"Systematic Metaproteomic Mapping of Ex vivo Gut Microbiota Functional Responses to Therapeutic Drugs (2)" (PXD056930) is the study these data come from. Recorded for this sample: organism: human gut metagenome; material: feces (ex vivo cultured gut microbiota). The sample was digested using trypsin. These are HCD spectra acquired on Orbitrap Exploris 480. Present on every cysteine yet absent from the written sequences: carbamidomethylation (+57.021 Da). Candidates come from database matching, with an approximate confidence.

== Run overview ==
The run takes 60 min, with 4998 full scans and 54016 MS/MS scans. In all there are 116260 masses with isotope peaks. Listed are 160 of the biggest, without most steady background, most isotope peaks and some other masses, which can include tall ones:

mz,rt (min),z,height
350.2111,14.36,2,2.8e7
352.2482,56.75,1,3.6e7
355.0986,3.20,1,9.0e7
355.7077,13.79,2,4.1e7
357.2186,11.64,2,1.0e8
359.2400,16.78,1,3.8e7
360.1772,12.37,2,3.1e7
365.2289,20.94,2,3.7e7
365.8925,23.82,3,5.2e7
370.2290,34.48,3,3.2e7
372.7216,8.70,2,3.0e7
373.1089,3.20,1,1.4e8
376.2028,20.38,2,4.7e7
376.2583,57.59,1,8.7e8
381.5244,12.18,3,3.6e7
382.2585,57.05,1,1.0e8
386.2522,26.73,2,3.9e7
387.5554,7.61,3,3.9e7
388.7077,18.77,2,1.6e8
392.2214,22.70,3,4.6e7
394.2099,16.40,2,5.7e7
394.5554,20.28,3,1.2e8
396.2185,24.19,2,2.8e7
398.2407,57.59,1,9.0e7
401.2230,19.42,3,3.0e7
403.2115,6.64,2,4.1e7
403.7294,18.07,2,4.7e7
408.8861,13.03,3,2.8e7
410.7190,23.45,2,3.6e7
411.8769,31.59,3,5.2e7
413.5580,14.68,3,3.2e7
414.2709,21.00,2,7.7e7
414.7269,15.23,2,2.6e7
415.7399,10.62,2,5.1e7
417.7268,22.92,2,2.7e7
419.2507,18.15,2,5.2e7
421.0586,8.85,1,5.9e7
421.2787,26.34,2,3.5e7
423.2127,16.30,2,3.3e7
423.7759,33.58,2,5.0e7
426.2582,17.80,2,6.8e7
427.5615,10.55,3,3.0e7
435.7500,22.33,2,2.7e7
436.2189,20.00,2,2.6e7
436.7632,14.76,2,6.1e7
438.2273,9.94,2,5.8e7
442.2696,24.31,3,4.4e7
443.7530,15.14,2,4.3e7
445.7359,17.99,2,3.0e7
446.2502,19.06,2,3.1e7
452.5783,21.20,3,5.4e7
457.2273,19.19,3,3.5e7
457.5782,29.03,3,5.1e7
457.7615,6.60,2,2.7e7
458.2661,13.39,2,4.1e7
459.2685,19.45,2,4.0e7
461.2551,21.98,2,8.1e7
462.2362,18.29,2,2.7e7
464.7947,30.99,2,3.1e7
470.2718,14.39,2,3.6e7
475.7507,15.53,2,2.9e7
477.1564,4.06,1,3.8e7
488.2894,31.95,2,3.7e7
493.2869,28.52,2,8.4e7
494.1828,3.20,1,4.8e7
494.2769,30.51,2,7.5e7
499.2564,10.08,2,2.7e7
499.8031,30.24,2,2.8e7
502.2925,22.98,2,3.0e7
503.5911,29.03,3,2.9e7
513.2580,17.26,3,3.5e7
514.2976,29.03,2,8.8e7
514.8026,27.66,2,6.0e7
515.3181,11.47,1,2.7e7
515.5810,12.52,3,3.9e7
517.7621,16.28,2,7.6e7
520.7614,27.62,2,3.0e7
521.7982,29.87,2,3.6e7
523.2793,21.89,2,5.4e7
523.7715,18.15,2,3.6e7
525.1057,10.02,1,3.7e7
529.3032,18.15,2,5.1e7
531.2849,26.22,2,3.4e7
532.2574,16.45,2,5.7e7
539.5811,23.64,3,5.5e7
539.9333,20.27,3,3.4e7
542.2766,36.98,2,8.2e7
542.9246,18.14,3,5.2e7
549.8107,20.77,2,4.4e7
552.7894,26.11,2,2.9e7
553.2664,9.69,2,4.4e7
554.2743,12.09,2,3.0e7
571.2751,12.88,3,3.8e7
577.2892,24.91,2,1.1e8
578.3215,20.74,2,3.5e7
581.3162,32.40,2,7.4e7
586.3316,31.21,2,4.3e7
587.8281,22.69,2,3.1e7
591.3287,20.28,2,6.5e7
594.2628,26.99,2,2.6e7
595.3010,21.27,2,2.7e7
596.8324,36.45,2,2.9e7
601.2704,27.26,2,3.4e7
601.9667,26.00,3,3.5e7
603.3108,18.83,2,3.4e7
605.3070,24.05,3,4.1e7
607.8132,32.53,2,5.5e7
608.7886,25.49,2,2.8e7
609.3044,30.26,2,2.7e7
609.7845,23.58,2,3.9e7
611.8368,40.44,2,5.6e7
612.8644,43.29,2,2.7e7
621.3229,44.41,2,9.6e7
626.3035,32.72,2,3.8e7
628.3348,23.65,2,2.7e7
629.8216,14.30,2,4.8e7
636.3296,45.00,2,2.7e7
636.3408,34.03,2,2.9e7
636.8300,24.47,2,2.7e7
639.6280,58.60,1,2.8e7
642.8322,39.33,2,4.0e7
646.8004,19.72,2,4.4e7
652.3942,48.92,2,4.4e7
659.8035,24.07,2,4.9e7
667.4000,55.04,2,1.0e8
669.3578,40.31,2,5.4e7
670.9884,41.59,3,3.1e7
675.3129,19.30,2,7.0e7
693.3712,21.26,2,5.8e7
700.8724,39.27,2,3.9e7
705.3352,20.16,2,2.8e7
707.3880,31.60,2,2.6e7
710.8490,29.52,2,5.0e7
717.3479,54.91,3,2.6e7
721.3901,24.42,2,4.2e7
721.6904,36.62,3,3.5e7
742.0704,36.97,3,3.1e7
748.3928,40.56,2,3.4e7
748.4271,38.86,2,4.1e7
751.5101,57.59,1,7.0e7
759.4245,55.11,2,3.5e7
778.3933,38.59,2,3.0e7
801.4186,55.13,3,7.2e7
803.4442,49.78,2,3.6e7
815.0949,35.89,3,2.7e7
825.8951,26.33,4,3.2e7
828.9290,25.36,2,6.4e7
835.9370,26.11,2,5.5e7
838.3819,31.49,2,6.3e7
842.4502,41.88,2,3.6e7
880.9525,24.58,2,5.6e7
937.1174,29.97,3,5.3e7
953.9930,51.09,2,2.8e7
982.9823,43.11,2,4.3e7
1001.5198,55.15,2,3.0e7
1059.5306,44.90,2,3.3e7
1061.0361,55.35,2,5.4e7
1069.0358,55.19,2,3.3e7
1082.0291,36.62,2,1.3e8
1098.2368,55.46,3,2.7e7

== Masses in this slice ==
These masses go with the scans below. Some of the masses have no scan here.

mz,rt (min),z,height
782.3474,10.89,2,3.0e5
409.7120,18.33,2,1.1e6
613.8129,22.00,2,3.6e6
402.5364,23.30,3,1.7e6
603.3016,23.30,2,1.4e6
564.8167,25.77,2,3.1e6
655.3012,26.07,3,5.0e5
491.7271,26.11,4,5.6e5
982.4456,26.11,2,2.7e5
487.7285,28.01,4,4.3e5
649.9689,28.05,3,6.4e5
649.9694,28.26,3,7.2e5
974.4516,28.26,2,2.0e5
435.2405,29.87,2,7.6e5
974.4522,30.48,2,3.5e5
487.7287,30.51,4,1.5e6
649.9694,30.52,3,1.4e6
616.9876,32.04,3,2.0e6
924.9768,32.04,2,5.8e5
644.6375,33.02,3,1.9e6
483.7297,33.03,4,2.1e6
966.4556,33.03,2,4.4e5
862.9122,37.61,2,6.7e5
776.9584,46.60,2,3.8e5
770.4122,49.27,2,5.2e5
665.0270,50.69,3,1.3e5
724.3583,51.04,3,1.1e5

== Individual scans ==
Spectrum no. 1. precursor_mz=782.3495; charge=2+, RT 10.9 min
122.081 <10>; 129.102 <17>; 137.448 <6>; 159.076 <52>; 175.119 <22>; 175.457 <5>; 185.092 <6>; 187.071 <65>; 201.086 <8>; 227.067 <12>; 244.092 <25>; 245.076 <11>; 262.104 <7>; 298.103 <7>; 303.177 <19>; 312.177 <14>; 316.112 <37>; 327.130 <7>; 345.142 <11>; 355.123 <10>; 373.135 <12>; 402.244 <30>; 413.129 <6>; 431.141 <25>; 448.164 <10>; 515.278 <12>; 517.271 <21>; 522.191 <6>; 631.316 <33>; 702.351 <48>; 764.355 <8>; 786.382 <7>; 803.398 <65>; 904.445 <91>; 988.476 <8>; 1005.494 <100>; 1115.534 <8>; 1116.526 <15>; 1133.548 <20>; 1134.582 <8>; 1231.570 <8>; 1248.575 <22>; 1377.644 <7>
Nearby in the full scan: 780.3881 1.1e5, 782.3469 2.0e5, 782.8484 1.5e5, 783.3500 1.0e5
Peak annotations: [(175.119, "y1"), (303.177, "y2"), (402.244, "y3"), (517.271, "y4"), (631.316, "y5"), (702.351, "y6"), (803.398, "y7"), (904.445, "y8"), (1005.494, "y9"), (1133.548, "y10"), (1248.575, "y11"), (187.071, "b2"), (316.112, "b3"), (431.141, "b4"), (1115.534, "y10-H2O"), (1116.526, "y10-NH3"), (298.103, "b3-H2O"), (413.129, "b4-H2O"), (159.076, "a2"), (201.086, "AE internal"), (227.067, "ED-H2O internal"), (244.092, "DQ internal"), (245.076, "ED internal"), (327.130, "DQT-H2O internal"), (345.142, "DQT internal"), (355.123, "EDQ-H2O internal"), (373.135, "EDQ internal")]
Putative peptide: DAEDQTTTANDVQR
Confidence: very high, 99%

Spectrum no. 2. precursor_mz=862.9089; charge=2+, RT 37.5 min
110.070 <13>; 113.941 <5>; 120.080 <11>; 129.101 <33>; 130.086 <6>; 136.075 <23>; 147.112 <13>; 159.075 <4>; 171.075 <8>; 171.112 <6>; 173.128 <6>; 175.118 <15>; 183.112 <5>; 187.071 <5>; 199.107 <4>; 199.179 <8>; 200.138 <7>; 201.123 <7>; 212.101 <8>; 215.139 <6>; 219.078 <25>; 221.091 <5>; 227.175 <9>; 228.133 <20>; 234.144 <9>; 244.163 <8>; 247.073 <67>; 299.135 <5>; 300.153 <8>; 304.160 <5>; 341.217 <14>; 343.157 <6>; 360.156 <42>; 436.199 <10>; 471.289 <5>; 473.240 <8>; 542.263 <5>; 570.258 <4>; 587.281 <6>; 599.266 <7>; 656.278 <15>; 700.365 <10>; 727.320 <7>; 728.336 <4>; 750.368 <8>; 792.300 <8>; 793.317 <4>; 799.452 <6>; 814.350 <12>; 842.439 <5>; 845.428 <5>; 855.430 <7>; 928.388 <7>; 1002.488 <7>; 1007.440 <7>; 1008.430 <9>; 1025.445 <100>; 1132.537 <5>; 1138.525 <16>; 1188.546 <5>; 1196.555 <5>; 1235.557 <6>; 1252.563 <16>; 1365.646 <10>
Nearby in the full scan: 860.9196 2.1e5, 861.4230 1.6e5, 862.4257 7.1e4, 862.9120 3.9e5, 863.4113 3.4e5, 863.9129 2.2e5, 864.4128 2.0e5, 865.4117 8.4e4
Peak annotations: [(147.112, "y1"), (234.144, "y2"), (436.199, "y4"), (599.266, "y5"), (656.278, "y6"), (727.320, "y7"), (814.350, "y8"), (928.388, "y9"), (1025.445, "y10"), (1138.525, "y11"), (1252.563, "y12"), (1365.646, "y13"), (247.073, "b2"), (360.156, "b3"), (473.240, "b4"), (587.281, "b5"), (700.365, "b6"), (129.101, "y1-H2O"), (130.086, "y1-NH3"), (1007.440, "y10-H2O"), (1008.430, "y10-NH3"), (1235.557, "y12-NH3"), (570.258, "b5-NH3"), (219.078, "a2"), (159.075, "SA internal"), (199.179, "IL-CO internal"), (200.138, "LN-CO internal"), (212.101, "PN internal"), (221.091, "GY internal"), (227.175, "IL internal"), (228.133, "LN internal"), (299.135, "PNS internal"), (341.217, "ILN internal"), (136.075, "immonium Y")]
Putative peptide: DMILNLPNSAGYSDSK
Confidence: very high, 99%

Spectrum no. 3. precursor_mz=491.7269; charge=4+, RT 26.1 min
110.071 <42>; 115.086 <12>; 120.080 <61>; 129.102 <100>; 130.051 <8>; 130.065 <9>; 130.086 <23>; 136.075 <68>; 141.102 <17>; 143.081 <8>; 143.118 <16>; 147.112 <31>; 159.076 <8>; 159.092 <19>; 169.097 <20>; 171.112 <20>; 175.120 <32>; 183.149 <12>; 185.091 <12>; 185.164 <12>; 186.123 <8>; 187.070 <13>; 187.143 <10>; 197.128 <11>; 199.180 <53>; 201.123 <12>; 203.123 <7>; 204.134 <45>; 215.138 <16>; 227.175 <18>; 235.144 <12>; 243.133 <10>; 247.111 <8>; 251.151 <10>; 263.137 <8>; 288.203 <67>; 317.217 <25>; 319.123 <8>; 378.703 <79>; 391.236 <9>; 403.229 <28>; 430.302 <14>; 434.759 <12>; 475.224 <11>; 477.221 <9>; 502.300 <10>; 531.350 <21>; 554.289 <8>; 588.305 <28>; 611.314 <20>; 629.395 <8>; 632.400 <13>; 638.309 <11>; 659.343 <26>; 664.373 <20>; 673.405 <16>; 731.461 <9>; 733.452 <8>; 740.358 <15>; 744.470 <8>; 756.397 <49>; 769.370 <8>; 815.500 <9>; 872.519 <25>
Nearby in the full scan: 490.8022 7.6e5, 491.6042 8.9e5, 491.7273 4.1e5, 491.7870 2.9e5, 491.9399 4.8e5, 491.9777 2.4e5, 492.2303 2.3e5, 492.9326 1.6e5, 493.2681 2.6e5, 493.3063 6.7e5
Peak annotations: [(175.120, "y1"), (288.203, "y2"), (403.229, "y3"), (502.300, "y4"), (110.071, "immonium H"), (159.092, "immonium W")]
Putative peptide: M[Oxidation]ETWVHM[Oxidation]KEEEVDLR
Confidence: high, 90%
Another precursor seems to contribute: KYVYGETTTLIGK (3+), giving y1 147.112, y2 204.134, y3 317.217, b3 391.236, y4 430.302, y5 531.350, b5 611.314, y6 632.400, b6 740.358

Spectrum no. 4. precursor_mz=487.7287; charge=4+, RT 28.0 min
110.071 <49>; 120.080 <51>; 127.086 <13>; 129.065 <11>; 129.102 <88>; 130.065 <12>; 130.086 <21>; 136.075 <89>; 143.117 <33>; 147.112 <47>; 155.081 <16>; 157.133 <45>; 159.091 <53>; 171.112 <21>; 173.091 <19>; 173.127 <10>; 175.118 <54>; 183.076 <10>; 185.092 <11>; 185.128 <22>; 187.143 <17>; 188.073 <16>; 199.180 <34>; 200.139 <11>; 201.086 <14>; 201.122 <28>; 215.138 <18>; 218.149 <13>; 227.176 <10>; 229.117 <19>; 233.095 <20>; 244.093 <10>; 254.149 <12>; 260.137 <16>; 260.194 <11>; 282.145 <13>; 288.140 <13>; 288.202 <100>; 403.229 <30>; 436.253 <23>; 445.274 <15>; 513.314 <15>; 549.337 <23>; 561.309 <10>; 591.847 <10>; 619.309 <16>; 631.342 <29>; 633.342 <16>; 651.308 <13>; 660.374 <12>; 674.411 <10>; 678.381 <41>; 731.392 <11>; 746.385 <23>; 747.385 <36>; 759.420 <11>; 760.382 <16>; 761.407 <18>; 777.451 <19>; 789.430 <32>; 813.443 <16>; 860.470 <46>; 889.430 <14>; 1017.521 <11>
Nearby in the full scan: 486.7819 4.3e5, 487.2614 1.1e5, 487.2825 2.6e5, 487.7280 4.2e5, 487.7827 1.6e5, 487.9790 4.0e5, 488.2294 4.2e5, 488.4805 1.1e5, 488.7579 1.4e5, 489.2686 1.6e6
Against scan 3, this peptide measures about 15.99 Da lighter. Shared peaks include scan 3's y1, y2 and y3.
Peak annotations: [(175.118, "y1"), (288.202, "y2"), (403.229, "y3"), (631.342, "y5"), (760.382, "y6"), (889.430, "y7"), (1017.521, "y8"), (651.308, "y10 2+"), (619.309, "y10-CH4SO 2+"), (233.095, "a2"), (110.071, "immonium H"), (159.091, "immonium W")]
Putative peptide: METWVHM[Oxidation]KEEEVDLR
Confidence: high, 90%
Other possibilities: M[Oxidation]ETWVHMKEEEVDLR - very low, 5%

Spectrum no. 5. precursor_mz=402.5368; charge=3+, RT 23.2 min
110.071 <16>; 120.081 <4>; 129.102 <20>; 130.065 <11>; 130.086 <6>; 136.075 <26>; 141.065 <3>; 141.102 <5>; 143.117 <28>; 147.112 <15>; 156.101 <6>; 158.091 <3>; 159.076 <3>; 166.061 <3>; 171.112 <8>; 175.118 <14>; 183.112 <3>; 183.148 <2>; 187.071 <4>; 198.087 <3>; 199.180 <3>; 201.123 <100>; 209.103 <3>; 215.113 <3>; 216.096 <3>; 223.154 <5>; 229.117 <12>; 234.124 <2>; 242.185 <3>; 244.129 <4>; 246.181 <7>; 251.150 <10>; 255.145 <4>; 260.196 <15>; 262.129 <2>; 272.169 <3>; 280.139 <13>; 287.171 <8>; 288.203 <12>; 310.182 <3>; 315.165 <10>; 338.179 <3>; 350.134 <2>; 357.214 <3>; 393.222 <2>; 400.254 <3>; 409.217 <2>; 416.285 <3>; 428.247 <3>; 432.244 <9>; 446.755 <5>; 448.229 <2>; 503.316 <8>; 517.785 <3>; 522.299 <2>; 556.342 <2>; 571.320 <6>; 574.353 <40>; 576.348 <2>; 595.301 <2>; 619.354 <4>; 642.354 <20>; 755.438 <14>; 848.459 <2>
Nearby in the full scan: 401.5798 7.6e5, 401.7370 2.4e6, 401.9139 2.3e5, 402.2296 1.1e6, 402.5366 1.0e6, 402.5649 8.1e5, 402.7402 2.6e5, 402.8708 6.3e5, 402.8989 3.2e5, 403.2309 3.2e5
Peak annotations: [(147.112, "y1"), (246.181, "y2"), (432.244, "y4"), (595.301, "y5"), (251.150, "b2"), (338.179, "b3"), (129.102, "y1-H2O"), (130.086, "y1-NH3"), (357.214, "y3-H2O"), (223.154, "a2"), (310.182, "a3"), (110.071, "immonium H"), (136.075, "immonium Y")]
Putative peptide: IHSWSYGEVK
Confidence: very high, 99%

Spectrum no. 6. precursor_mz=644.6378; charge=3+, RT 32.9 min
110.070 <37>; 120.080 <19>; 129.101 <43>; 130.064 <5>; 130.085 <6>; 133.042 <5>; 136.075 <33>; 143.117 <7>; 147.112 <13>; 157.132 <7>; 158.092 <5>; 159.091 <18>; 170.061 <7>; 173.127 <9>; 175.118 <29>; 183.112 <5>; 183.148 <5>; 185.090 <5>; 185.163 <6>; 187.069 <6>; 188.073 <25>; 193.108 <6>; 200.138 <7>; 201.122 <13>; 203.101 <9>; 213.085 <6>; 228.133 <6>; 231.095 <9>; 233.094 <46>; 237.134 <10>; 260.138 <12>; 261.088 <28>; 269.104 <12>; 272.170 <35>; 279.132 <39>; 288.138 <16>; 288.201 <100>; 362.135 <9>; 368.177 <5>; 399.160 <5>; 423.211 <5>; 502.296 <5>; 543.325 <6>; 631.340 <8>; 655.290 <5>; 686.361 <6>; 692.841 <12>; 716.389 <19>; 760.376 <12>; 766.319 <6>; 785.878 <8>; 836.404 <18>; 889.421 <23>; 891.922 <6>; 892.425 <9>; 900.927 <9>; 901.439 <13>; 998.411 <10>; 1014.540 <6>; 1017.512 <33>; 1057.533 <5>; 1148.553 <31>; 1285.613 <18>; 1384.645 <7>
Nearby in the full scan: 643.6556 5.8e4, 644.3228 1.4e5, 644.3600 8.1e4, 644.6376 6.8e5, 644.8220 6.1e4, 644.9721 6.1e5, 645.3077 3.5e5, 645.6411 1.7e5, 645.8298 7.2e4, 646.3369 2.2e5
Relative to scan 4, this peptide measures about 15.99 Da lighter. Shared peaks include scan 4's y1, y2, y5, y6, y7 and y8.
Peak annotations: [(175.118, "y1"), (288.201, "y2"), (502.296, "y4"), (631.340, "y5"), (760.376, "y6"), (889.421, "y7"), (1017.512, "y8"), (1148.553, "y9"), (1285.613, "y10"), (692.841, "y11 2+"), (785.878, "y12 2+"), (836.404, "y13 2+"), (900.927, "y14 2+"), (261.088, "b2"), (362.135, "b3"), (158.092, "y1-NH3"), (891.922, "y14-H2O 2+"), (233.094, "a2"), (203.101, "ET-CO internal"), (213.085, "ET-H2O internal"), (231.095, "ET internal"), (237.134, "VH internal"), (269.104, "HM internal"), (423.211, "WVH internal"), (110.070, "immonium H"), (159.091, "immonium W"), (892.425, "y14-H2O 2+ iso1")]
Putative peptide: METWVHMKEEEVDLR
Confidence: very high, 99%

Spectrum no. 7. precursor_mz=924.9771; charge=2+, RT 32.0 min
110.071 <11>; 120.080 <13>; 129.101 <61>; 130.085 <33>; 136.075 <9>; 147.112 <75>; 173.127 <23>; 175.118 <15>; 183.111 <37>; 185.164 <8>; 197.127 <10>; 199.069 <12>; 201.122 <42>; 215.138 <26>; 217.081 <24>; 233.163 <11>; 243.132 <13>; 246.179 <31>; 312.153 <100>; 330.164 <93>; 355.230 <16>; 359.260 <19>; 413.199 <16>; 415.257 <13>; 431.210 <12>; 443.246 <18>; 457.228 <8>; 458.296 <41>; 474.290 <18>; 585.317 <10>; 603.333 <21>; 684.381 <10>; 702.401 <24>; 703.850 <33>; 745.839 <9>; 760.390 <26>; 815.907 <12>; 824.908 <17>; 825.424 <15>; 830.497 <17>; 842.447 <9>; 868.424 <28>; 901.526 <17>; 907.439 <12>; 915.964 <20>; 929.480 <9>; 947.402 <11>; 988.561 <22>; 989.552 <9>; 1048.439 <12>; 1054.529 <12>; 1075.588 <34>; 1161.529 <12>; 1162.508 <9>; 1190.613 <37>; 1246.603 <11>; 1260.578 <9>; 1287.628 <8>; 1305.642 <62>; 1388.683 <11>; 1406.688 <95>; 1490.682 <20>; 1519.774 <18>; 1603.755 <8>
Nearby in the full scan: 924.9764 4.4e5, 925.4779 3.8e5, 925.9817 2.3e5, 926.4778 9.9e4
Peak annotations: [(147.112, "y1"), (246.179, "y2"), (359.260, "y3"), (474.290, "y4"), (603.333, "y5"), (702.401, "y6"), (830.497, "y7"), (901.526, "y8"), (988.561, "y9"), (1075.588, "y10"), (1190.613, "y11"), (1305.642, "y12"), (1406.688, "y13"), (703.850, "y13 2+"), (1519.774, "y14"), (760.390, "y14 2+"), (824.908, "y15 2+"), (868.424, "y16 2+"), (201.122, "b2"), (330.164, "b3"), (443.246, "b4"), (1246.603, "b12"), (1490.682, "b14"), (745.839, "b14 2+"), (1603.755, "b15"), (129.101, "y1-H2O"), (130.085, "y1-NH3"), (585.317, "y5-H2O"), (684.381, "y6-H2O"), (1287.628, "y12-H2O"), (1388.683, "y13-H2O"), (815.907, "y15-H2O 2+"), (183.111, "b2-H2O"), (312.153, "b3-H2O"), (173.127, "a2"), (915.964, "parent-H2O 2+"), (197.127, "LT-H2O internal"), (199.069, "SE-H2O internal"), (215.138, "LT internal"), (217.081, "SE internal"), (243.132, "EL internal"), (431.210, "SELT internal"), (457.228, "VEDL internal")]
Putative peptide: LSELTDDSSAKVEDLVK
Confidence: very high, 99%

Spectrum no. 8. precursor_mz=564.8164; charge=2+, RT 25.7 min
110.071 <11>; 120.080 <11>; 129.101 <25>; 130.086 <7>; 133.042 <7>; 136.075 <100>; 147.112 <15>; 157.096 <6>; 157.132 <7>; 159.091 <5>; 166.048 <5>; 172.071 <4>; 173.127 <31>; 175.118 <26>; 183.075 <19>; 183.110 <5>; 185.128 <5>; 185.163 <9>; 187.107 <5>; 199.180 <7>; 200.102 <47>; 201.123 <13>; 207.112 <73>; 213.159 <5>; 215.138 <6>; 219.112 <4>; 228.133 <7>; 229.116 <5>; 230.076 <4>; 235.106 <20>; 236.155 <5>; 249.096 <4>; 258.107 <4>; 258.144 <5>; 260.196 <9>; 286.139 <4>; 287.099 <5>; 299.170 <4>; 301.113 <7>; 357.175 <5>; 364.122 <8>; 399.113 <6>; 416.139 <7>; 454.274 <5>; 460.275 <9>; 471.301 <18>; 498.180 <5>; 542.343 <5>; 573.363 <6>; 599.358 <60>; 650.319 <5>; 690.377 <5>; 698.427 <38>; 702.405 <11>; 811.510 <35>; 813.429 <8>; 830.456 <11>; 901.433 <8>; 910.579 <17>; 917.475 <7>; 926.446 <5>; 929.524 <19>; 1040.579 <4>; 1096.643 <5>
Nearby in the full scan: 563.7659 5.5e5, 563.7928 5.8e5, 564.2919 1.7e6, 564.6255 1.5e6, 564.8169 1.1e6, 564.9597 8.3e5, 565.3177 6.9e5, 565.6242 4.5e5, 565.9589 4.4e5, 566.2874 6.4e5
Peak annotations: [(147.112, "y1"), (260.196, "y2"), (460.275, "y4"), (573.363, "y5"), (702.405, "y6"), (830.456, "y7"), (929.524, "y8"), (200.102, "b2"), (299.170, "b3"), (129.101, "y1-H2O"), (130.086, "y1-NH3"), (813.429, "y7-NH3"), (183.075, "b2-NH3")]
Putative peptide: AQVQEIAELK
Confidence: low, 50%
Other possibilities: AQVQEIAEIK - low, 50%

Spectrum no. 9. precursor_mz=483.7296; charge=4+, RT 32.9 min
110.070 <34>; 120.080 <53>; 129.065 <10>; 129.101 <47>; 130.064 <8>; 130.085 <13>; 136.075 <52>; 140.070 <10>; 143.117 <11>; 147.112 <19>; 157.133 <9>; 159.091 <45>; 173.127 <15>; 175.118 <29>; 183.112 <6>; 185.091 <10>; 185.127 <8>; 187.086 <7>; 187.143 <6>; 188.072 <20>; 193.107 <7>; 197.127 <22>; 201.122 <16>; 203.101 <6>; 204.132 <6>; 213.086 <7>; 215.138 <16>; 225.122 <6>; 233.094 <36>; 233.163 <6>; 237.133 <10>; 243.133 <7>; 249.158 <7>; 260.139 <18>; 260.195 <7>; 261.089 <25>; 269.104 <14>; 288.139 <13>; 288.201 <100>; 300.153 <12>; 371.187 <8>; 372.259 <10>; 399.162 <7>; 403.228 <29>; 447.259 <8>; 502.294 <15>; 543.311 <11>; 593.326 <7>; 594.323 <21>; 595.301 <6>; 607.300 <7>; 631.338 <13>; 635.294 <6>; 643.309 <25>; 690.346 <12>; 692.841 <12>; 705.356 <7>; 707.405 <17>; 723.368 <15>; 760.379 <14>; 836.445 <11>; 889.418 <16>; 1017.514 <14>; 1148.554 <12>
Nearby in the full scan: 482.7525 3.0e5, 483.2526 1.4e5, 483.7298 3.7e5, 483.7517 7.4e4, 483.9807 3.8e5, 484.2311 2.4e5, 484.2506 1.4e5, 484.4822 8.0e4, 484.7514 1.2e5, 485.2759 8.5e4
The same neutral mass as scan 6, at another charge and at about the same time. Recurring here: scan 6's y2, y4, y5, y6, y7, y8, y9 and y11 2+.
Peak annotations: [(175.118, "y1"), (288.201, "y2"), (403.228, "y3"), (502.294, "y4"), (631.338, "y5"), (760.379, "y6"), (889.418, "y7"), (1017.514, "y8"), (1148.554, "y9"), (643.309, "y10 2+"), (692.841, "y11 2+"), (261.089, "b2"), (233.094, "a2"), (110.070, "immonium H"), (159.091, "immonium W")]
Putative peptide: METWVHMKEEEVDLR
Confidence: very high, 99%

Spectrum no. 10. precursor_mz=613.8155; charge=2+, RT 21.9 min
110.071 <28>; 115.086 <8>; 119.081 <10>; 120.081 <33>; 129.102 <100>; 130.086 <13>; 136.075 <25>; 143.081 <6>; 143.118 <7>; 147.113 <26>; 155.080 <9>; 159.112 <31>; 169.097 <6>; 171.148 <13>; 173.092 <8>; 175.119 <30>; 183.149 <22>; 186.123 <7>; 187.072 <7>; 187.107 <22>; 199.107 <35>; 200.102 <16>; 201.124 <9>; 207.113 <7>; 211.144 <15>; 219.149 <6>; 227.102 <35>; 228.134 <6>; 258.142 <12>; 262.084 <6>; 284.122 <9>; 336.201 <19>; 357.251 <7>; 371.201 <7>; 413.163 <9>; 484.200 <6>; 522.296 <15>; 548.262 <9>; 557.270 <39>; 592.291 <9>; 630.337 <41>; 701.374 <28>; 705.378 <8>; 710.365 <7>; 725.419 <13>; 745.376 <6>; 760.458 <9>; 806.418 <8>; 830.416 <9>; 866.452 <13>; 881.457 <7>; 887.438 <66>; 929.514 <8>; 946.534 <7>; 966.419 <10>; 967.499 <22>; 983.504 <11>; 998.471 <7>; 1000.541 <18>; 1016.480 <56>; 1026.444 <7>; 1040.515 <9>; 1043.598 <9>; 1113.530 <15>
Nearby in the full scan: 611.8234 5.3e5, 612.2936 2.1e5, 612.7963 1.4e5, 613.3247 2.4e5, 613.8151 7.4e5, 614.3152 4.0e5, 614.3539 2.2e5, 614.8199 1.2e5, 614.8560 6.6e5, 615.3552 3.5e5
Peak annotations: [(175.119, "y1"), (630.337, "y5"), (701.374, "y6"), (830.416, "y7"), (887.438, "y8"), (1016.480, "y9"), (1113.530, "y10"), (557.270, "y10 2+"), (211.144, "b2"), (998.471, "y9-H2O"), (548.262, "y10-H2O 2+"), (183.149, "a2"), (284.122, "PEG internal"), (413.163, "PEGE internal"), (484.200, "PEGEA internal")]
Putative peptide: LPEGEAPCVVR
Confidence: very high, 99%

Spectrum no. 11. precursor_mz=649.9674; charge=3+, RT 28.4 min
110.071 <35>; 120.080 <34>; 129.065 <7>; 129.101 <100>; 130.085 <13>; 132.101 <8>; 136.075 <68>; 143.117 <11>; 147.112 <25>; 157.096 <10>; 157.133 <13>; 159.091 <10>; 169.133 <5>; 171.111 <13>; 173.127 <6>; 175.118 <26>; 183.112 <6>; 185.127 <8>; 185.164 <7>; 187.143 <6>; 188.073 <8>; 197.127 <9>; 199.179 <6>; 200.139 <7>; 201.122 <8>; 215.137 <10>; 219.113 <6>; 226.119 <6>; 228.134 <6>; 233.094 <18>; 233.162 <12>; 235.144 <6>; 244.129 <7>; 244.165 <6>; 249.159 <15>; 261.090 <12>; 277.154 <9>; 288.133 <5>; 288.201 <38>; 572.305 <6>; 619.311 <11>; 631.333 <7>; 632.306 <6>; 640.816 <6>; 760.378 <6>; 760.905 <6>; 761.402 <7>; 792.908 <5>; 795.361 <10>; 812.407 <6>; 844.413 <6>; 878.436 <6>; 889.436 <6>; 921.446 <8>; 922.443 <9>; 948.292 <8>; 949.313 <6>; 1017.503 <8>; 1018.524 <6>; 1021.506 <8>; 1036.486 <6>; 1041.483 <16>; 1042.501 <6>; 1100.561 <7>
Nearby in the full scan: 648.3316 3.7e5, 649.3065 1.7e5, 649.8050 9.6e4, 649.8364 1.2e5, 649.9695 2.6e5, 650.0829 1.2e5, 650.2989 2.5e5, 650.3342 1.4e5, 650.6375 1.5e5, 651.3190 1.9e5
The same neutral mass as scan 4, at another charge and at about the same time. The peaks in common include scan 4's y1, y2, y5, y6, y7 and y8.
Peak annotations: [(175.118, "y1"), (288.201, "y2"), (631.333, "y5"), (760.378, "y6"), (889.436, "y7"), (1017.503, "y8"), (844.413, "y13 2+"), (261.090, "b2"), (812.407, "y13-CH4SO 2+"), (1041.483, "b8-H2O"), (233.094, "a2"), (110.071, "immonium H"), (159.091, "immonium W")]
Putative peptide: METWVHM[Oxidation]KEEEVDLR
Confidence: very high, 98%

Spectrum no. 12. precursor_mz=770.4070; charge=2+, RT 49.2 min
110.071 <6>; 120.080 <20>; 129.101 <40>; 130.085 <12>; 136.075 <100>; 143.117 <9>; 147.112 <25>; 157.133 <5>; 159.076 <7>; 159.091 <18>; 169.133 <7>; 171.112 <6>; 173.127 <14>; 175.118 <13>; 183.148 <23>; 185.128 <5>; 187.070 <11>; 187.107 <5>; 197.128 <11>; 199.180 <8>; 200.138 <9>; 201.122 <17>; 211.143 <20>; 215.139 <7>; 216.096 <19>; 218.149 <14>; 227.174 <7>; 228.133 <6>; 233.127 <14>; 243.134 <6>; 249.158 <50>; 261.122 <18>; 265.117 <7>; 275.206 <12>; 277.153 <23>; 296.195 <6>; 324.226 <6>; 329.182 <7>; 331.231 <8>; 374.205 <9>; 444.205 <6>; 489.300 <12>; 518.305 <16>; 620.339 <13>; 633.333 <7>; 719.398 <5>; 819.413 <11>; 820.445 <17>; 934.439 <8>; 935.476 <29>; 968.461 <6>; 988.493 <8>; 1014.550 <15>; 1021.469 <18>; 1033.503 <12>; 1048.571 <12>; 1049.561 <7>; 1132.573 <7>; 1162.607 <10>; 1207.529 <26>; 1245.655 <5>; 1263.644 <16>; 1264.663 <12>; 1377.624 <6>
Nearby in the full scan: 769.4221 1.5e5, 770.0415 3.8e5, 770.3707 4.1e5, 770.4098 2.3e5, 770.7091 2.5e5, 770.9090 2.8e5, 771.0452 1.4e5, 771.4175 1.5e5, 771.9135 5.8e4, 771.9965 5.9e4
Peak annotations: [(147.112, "y1"), (218.149, "y2"), (331.231, "y3"), (489.300, "y5"), (620.339, "y6"), (719.398, "y7"), (820.445, "y8"), (935.476, "y9"), (1048.571, "y10"), (1162.607, "y11"), (1263.644, "y12"), (277.153, "b2"), (129.101, "y1-H2O"), (130.085, "y1-NH3"), (200.138, "y2-H2O"), (201.122, "y2-NH3"), (1245.655, "y12-H2O"), (1033.503, "b9-H2O"), (249.158, "a2"), (157.133, "AI-CO internal"), (159.076, "SA internal"), (185.128, "AI internal"), (216.096, "TN internal"), (228.133, "NL internal"), (265.117, "YT internal"), (329.182, "TNL internal"), (444.205, "TNLD internal"), (136.075, "immonium Y")]
Putative peptide: LYTNLDTVMSAIAK
Confidence: very high, 99%

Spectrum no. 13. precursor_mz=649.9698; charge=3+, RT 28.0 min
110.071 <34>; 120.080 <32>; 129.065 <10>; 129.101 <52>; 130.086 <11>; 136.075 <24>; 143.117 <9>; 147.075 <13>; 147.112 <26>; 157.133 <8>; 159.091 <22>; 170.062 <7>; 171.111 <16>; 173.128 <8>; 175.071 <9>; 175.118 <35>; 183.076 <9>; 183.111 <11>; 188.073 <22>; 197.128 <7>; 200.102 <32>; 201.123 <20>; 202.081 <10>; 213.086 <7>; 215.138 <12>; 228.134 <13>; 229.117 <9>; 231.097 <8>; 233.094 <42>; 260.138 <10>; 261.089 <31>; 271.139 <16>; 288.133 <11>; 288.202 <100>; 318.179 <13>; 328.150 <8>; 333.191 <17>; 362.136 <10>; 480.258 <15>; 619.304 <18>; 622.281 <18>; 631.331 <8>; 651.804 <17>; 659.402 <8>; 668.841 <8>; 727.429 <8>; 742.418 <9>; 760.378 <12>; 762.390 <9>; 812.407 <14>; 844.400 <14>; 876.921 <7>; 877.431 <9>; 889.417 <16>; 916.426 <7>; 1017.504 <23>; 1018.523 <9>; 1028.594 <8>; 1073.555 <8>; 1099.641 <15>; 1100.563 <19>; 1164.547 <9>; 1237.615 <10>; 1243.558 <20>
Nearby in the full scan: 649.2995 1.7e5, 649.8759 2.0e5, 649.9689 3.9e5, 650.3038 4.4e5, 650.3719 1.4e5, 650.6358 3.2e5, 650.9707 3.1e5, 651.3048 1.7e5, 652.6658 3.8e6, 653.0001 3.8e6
Same neutral mass as scan 4, at another charge and at about the same time. Shared peaks include scan 4's y1, y2, y5, y6, y7 and y8.
Peak annotations: [(175.118, "y1"), (288.202, "y2"), (631.331, "y5"), (760.378, "y6"), (889.417, "y7"), (1017.504, "y8"), (1164.547, "y9"), (844.400, "y13 2+"), (261.089, "b2"), (362.136, "b3"), (1237.615, "y10-CH4SO"), (812.407, "y13-CH4SO 2+"), (233.094, "a2"), (110.071, "immonium H"), (159.091, "immonium W")]
Putative peptide: METWVHM[Oxidation]KEEEVDLR
Confidence: very high, 99%

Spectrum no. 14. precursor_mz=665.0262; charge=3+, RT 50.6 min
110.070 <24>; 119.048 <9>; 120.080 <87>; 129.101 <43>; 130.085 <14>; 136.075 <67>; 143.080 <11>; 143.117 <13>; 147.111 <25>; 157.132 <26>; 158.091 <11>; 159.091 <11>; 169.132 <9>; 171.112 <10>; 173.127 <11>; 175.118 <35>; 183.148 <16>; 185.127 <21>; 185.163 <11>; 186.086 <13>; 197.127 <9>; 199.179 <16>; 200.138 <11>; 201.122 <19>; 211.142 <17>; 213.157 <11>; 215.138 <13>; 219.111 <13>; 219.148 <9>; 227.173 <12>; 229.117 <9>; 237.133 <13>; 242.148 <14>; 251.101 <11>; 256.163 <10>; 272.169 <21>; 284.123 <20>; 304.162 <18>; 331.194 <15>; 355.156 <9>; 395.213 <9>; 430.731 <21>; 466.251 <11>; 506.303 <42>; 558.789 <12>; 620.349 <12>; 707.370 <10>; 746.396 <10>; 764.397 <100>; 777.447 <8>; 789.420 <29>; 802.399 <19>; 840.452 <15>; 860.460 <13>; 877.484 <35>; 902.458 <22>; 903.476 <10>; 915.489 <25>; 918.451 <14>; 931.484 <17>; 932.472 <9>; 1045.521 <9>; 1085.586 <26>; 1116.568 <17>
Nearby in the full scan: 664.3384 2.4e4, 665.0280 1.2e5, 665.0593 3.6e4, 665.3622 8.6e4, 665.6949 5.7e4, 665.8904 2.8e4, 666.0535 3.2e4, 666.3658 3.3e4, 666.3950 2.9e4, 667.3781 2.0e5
Peak annotations: [(175.118, "y1"), (620.349, "y5"), (707.370, "y6"), (764.397, "y7"), (877.484, "y8"), (237.133, "b2"), (506.303, "b5"), (789.420, "b8"), (395.213, "b8 2+"), (860.460, "b9"), (430.731, "b9 2+"), (931.484, "b10"), (466.251, "b10 2+"), (1045.521, "b11"), (1116.568, "b12"), (558.789, "b12 2+"), (158.091, "y1-NH3"), (746.396, "y7-H2O"), (143.080, "AA internal"), (143.117, "LG-CO internal"), (157.132, "AL-CO internal"), (171.112, "LG internal"), (183.148, "LP-CO internal"), (185.127, "AL internal"), (185.163, "VL-CO internal"), (186.086, "AN internal"), (211.142, "LP internal"), (213.157, "VL internal"), (242.148, "ALG internal"), (256.163, "VGV internal"), (284.123, "PAD internal"), (355.156, "PADA internal"), (110.070, "immonium H"), (120.080, "immonium F")]
Putative peptide: HVGVLPADAANALGSFINAR
Confidence: very high, 99%

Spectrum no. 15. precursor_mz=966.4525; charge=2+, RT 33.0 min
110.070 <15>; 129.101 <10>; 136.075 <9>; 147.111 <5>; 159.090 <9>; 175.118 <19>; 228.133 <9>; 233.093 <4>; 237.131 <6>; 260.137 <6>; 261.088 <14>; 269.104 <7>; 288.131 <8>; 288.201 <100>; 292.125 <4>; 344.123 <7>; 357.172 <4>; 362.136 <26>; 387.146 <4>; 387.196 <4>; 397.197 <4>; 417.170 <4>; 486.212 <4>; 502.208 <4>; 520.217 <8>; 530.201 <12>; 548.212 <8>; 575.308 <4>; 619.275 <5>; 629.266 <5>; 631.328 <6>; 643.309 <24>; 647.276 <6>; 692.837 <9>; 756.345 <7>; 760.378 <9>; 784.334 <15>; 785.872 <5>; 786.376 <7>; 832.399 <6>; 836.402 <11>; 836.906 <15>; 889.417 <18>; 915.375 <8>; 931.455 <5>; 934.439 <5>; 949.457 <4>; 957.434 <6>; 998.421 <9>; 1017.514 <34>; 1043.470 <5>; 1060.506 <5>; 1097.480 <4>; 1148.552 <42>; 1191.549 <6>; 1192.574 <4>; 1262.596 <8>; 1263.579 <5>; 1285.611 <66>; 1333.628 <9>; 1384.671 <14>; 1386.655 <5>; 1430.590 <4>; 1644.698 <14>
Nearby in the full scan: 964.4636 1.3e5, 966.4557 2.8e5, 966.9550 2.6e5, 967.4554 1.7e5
Same neutral mass as scan 6, at another charge and at about the same time. The peaks in common include scan 6's y6, y7, y8, y9, y10, y11 2+, y12 2+ and y13 2+.
Peak annotations: [(175.118, "y1"), (288.201, "y2"), (631.328, "y5"), (760.378, "y6"), (889.417, "y7"), (1017.514, "y8"), (1148.552, "y9"), (1285.611, "y10"), (643.309, "y10 2+"), (1384.671, "y11"), (692.837, "y11 2+"), (785.872, "y12 2+"), (836.402, "y13 2+"), (261.088, "b2"), (362.136, "b3"), (548.212, "b4"), (647.276, "b5"), (784.334, "b6"), (915.375, "b7"), (1043.470, "b8"), (1430.590, "b11"), (1644.698, "b13"), (344.123, "b3-H2O"), (530.201, "b4-H2O"), (629.266, "b5-H2O"), (233.093, "a2"), (520.217, "a4"), (756.345, "a6"), (957.434, "parent-H2O 2+"), (237.131, "VH internal"), (260.137, "TW-CO internal"), (269.104, "HM internal"), (288.131, "TW internal"), (387.196, "TWV internal"), (397.197, "HMK internal"), (417.170, "ETW internal"), (110.070, "immonium H"), (159.090, "immonium W"), (786.376, "y12 2+ iso1"), (836.906, "y13 2+ iso1")]
Putative peptide: METWVHMKEEEVDLR
Confidence: very high, 99%
Another precursor seems to contribute: VQEEIAAMEVAGESGGGAVK (2+), giving y1 147.111, b2 228.133, b3 357.172, b4 486.212, y7 575.308, y13 1191.549, y14 1262.596, y15 1333.628

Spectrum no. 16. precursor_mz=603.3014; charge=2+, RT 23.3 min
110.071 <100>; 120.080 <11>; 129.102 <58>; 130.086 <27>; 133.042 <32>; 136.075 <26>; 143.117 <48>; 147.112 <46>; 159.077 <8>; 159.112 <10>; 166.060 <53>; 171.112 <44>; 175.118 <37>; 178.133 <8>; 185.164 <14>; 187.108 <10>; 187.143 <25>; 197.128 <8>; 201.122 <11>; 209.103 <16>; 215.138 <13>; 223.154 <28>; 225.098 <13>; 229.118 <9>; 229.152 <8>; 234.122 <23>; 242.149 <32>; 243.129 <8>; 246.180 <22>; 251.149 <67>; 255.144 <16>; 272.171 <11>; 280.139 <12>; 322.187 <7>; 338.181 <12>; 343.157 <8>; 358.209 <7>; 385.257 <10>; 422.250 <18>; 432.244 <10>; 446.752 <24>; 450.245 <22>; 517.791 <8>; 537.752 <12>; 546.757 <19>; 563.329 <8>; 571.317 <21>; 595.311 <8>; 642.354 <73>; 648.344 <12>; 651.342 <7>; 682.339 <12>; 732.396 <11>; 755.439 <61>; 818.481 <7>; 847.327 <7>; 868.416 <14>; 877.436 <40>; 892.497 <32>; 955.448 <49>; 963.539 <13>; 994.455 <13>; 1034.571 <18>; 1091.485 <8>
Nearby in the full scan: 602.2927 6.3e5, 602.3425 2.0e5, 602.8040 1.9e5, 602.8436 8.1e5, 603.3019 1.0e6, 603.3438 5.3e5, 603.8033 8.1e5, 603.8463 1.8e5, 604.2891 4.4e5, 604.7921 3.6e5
The same neutral mass as scan 5, in a different charge state and at about the same time. Shared peaks include scan 5's b2, b3, y1, y2, y4 and y5.
Peak annotations: [(147.112, "y1"), (246.180, "y2"), (432.244, "y4"), (595.311, "y5"), (682.339, "y6"), (868.416, "y7"), (955.448, "y8"), (546.757, "y9 2+"), (251.149, "b2"), (338.181, "b3"), (129.102, "y1-H2O"), (130.086, "y1-NH3"), (229.152, "y2-NH3"), (537.752, "y9-H2O 2+"), (223.154, "a2"), (110.071, "immonium H"), (136.075, "immonium Y")]
Putative peptide: IHSWSYGEVK
Confidence: very high, 99%
Another precursor seems to contribute: AVAAHIAGELPR (2+), giving b2 171.112, y1 175.118, b3 242.149, y2 272.171, y3 385.257, b5 450.245, b6 563.329, y5 571.317, y6 642.354, y7 755.439, y8 892.497, y9 963.539, y10 1034.571

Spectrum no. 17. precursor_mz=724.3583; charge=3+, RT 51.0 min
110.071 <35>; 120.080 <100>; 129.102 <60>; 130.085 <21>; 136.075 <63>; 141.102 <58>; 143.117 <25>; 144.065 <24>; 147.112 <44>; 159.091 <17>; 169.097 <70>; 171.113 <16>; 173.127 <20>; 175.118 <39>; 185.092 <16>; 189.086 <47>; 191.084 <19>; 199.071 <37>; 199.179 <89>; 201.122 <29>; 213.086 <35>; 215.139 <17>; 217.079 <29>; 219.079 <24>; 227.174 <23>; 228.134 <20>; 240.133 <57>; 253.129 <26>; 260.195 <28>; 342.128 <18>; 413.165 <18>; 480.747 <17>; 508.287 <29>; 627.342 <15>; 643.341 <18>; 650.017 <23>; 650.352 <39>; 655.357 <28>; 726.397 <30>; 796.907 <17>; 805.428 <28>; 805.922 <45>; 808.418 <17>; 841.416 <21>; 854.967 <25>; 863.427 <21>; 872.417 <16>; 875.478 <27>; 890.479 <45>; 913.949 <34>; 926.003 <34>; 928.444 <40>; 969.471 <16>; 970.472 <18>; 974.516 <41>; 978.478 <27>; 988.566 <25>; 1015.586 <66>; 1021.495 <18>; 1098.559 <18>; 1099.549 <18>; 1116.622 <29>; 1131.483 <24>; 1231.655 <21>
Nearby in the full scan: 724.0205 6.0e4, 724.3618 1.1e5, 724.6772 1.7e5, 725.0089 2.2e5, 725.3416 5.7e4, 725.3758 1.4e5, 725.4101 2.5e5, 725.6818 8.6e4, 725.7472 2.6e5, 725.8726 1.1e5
Peak annotations: no assignments
Putative peptide: unidentified

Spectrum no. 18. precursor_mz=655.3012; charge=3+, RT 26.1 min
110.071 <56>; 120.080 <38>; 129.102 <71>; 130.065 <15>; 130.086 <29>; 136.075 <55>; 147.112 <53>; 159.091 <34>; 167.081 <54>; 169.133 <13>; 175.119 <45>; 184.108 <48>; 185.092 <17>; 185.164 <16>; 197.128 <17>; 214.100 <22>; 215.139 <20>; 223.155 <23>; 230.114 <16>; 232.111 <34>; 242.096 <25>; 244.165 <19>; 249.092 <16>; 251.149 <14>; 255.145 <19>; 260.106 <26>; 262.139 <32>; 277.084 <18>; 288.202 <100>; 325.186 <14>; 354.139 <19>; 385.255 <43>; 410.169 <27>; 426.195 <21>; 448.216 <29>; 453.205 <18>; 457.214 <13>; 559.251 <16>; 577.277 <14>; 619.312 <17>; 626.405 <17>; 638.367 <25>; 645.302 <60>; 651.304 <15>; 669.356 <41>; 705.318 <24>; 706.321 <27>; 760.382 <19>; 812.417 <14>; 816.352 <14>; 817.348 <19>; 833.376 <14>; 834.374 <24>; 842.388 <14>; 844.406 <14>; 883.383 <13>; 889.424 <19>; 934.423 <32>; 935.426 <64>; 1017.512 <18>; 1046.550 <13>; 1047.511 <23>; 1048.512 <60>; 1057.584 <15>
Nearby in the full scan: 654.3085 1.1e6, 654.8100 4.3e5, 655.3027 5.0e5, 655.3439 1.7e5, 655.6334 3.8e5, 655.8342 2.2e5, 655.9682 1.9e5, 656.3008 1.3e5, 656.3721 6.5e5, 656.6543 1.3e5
Relative to scan 13, the neutral mass is about 15.99 Da heavier. The peaks in common include that scan's y1, y2, y6, y7, y8 and y13 2+. Moved by the same mass: that scan's b2 to 277.084.
Peak annotations: [(175.119, "y1"), (288.202, "y2"), (760.382, "y6"), (889.424, "y7"), (1017.512, "y8"), (651.304, "y10 2+"), (844.406, "y13 2+"), (277.084, "b2"), (619.312, "y10-CH4SO 2+"), (249.092, "a2"), (110.071, "immonium H"), (159.091, "immonium W")]
Putative peptide: M[Oxidation]ETWVHM[Oxidation]KEEEVDLR
Confidence: very high, 99%
Another precursor seems to contribute: QMLTQEQWDK (2+), giving y1 147.112, b2 260.106, y2 262.139, y3 448.216, y5 705.318, y6 833.376, y7 934.423, y8 1047.511

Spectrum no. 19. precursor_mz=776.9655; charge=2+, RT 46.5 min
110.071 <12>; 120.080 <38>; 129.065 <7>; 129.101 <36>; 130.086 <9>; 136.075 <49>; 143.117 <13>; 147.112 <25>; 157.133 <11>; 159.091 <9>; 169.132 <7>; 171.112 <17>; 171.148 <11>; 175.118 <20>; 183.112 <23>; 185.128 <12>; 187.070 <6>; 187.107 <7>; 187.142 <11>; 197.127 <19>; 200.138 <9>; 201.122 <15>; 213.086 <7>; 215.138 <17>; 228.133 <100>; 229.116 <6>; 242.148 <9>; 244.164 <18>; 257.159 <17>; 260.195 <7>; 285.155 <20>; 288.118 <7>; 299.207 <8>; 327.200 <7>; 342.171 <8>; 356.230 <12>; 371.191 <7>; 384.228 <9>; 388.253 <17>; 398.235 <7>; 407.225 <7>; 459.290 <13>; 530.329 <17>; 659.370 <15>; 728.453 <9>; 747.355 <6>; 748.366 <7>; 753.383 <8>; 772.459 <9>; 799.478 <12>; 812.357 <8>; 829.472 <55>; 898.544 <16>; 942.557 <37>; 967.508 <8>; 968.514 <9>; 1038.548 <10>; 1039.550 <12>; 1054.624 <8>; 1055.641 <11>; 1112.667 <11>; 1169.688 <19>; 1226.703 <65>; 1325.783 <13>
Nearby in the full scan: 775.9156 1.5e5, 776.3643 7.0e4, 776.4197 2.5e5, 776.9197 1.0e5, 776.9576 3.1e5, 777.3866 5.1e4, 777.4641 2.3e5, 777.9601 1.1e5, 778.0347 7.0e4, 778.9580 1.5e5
Peak annotations: [(147.112, "y1"), (260.195, "y2"), (388.253, "y4"), (459.290, "y5"), (530.329, "y6"), (659.370, "y7"), (772.459, "y8"), (829.472, "y9"), (942.557, "y10"), (1055.641, "y11"), (1112.667, "y12"), (1169.688, "y13"), (1226.703, "y14"), (1325.783, "y15"), (129.065, "b2"), (228.133, "b3"), (327.200, "b4"), (384.228, "b5"), (129.101, "y1-H2O"), (130.086, "y1-NH3"), (200.138, "a3"), (299.207, "a4"), (356.230, "a5"), (143.117, "AV-CO internal"), (157.133, "AL-CO internal"), (171.112, "AV internal"), (185.128, "AL internal"), (242.148, "GAL internal"), (285.155, "GGGL internal"), (371.191, "GLEA internal")]
Putative peptide: GAVVGGGLLGLEAAGALK
Confidence: high, 90%

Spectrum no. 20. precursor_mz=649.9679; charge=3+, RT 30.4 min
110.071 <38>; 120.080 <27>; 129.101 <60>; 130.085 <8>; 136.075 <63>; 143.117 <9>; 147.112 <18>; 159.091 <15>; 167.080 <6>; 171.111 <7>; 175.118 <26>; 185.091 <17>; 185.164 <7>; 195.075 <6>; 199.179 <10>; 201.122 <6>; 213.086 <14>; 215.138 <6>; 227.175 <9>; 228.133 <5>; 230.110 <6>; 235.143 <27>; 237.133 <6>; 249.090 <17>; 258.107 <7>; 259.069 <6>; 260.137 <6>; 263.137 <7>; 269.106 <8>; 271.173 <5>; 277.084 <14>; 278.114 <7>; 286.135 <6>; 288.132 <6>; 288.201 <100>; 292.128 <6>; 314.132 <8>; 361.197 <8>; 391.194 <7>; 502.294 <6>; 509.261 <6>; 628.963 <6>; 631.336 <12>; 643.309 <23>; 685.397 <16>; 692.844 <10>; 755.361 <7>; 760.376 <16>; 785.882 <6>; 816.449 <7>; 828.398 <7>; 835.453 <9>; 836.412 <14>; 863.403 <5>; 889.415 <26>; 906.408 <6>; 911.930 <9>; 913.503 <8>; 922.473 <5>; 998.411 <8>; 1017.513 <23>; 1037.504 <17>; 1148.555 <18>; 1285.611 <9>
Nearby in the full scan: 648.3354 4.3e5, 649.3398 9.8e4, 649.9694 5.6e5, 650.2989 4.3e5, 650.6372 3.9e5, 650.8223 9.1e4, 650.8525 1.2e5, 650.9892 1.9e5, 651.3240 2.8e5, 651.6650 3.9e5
The same precursor as scan 11, but 2 min later. A modification may sit on another residue here, which would move the fragments between the two sites. Recurring here: that scan's y1, y2, y5, y6 and y8.
Peak annotations: [(175.118, "y1"), (288.201, "y2"), (502.294, "y4"), (631.336, "y5"), (760.376, "y6"), (889.415, "y7"), (1017.513, "y8"), (509.261, "y8 2+"), (1148.555, "y9"), (1285.611, "y10"), (643.309, "y10 2+"), (692.844, "y11 2+"), (785.882, "y12 2+"), (836.412, "y13 2+"), (277.084, "b2"), (271.173, "y2-NH3"), (213.086, "b2-CH4SO"), (314.132, "b3-CH4SO"), (249.090, "a2"), (237.133, "VH internal"), (260.137, "TW-CO internal"), (269.106, "HM internal"), (288.132, "TW internal"), (110.071, "immonium H"), (159.091, "immonium W")]
Putative peptide: M[Oxidation]ETWVHMKEEEVDLR
Confidence: very high, 99%

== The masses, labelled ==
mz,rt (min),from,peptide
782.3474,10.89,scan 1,DAEDQTTTANDVQR
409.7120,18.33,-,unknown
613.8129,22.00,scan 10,LPEGEAPCVVR
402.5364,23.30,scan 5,IHSWSYGEVK
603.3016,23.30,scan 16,IHSWSYGEVK
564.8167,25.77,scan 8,AQVQEIAELK (I or L uncertain)
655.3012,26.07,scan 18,M[Oxidation]ETWVHM[Oxidation]KEEEVDLR
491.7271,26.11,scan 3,M[Oxidation]ETWVHM[Oxidation]KEEEVDLR
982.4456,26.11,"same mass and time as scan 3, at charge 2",M[Oxidation]ETWVHM[Oxidation]KEEEVDLR
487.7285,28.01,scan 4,METWVHM[Oxidation]KEEEVDLR (site uncertain)
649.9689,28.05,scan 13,METWVHM[Oxidation]KEEEVDLR
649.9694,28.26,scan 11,METWVHM[Oxidation]KEEEVDLR
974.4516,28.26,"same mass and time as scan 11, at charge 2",METWVHM[Oxidation]KEEEVDLR
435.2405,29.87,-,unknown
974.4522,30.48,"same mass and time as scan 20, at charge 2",M[Oxidation]ETWVHMKEEEVDLR
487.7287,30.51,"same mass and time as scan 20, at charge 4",M[Oxidation]ETWVHMKEEEVDLR
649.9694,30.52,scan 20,M[Oxidation]ETWVHMKEEEVDLR
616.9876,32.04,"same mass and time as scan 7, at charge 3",LSELTDDSSAKVEDLVK
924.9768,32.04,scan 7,LSELTDDSSAKVEDLVK
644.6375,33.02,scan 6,METWVHMKEEEVDLR
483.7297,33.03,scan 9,METWVHMKEEEVDLR
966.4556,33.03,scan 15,METWVHMKEEEVDLR
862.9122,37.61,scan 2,DMILNLPNSAGYSDSK
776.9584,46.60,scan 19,GAVVGGGLLGLEAAGALK
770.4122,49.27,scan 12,LYTNLDTVMSAIAK
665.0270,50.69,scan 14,HVGVLPADAANALGSFINAR
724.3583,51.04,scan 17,unknown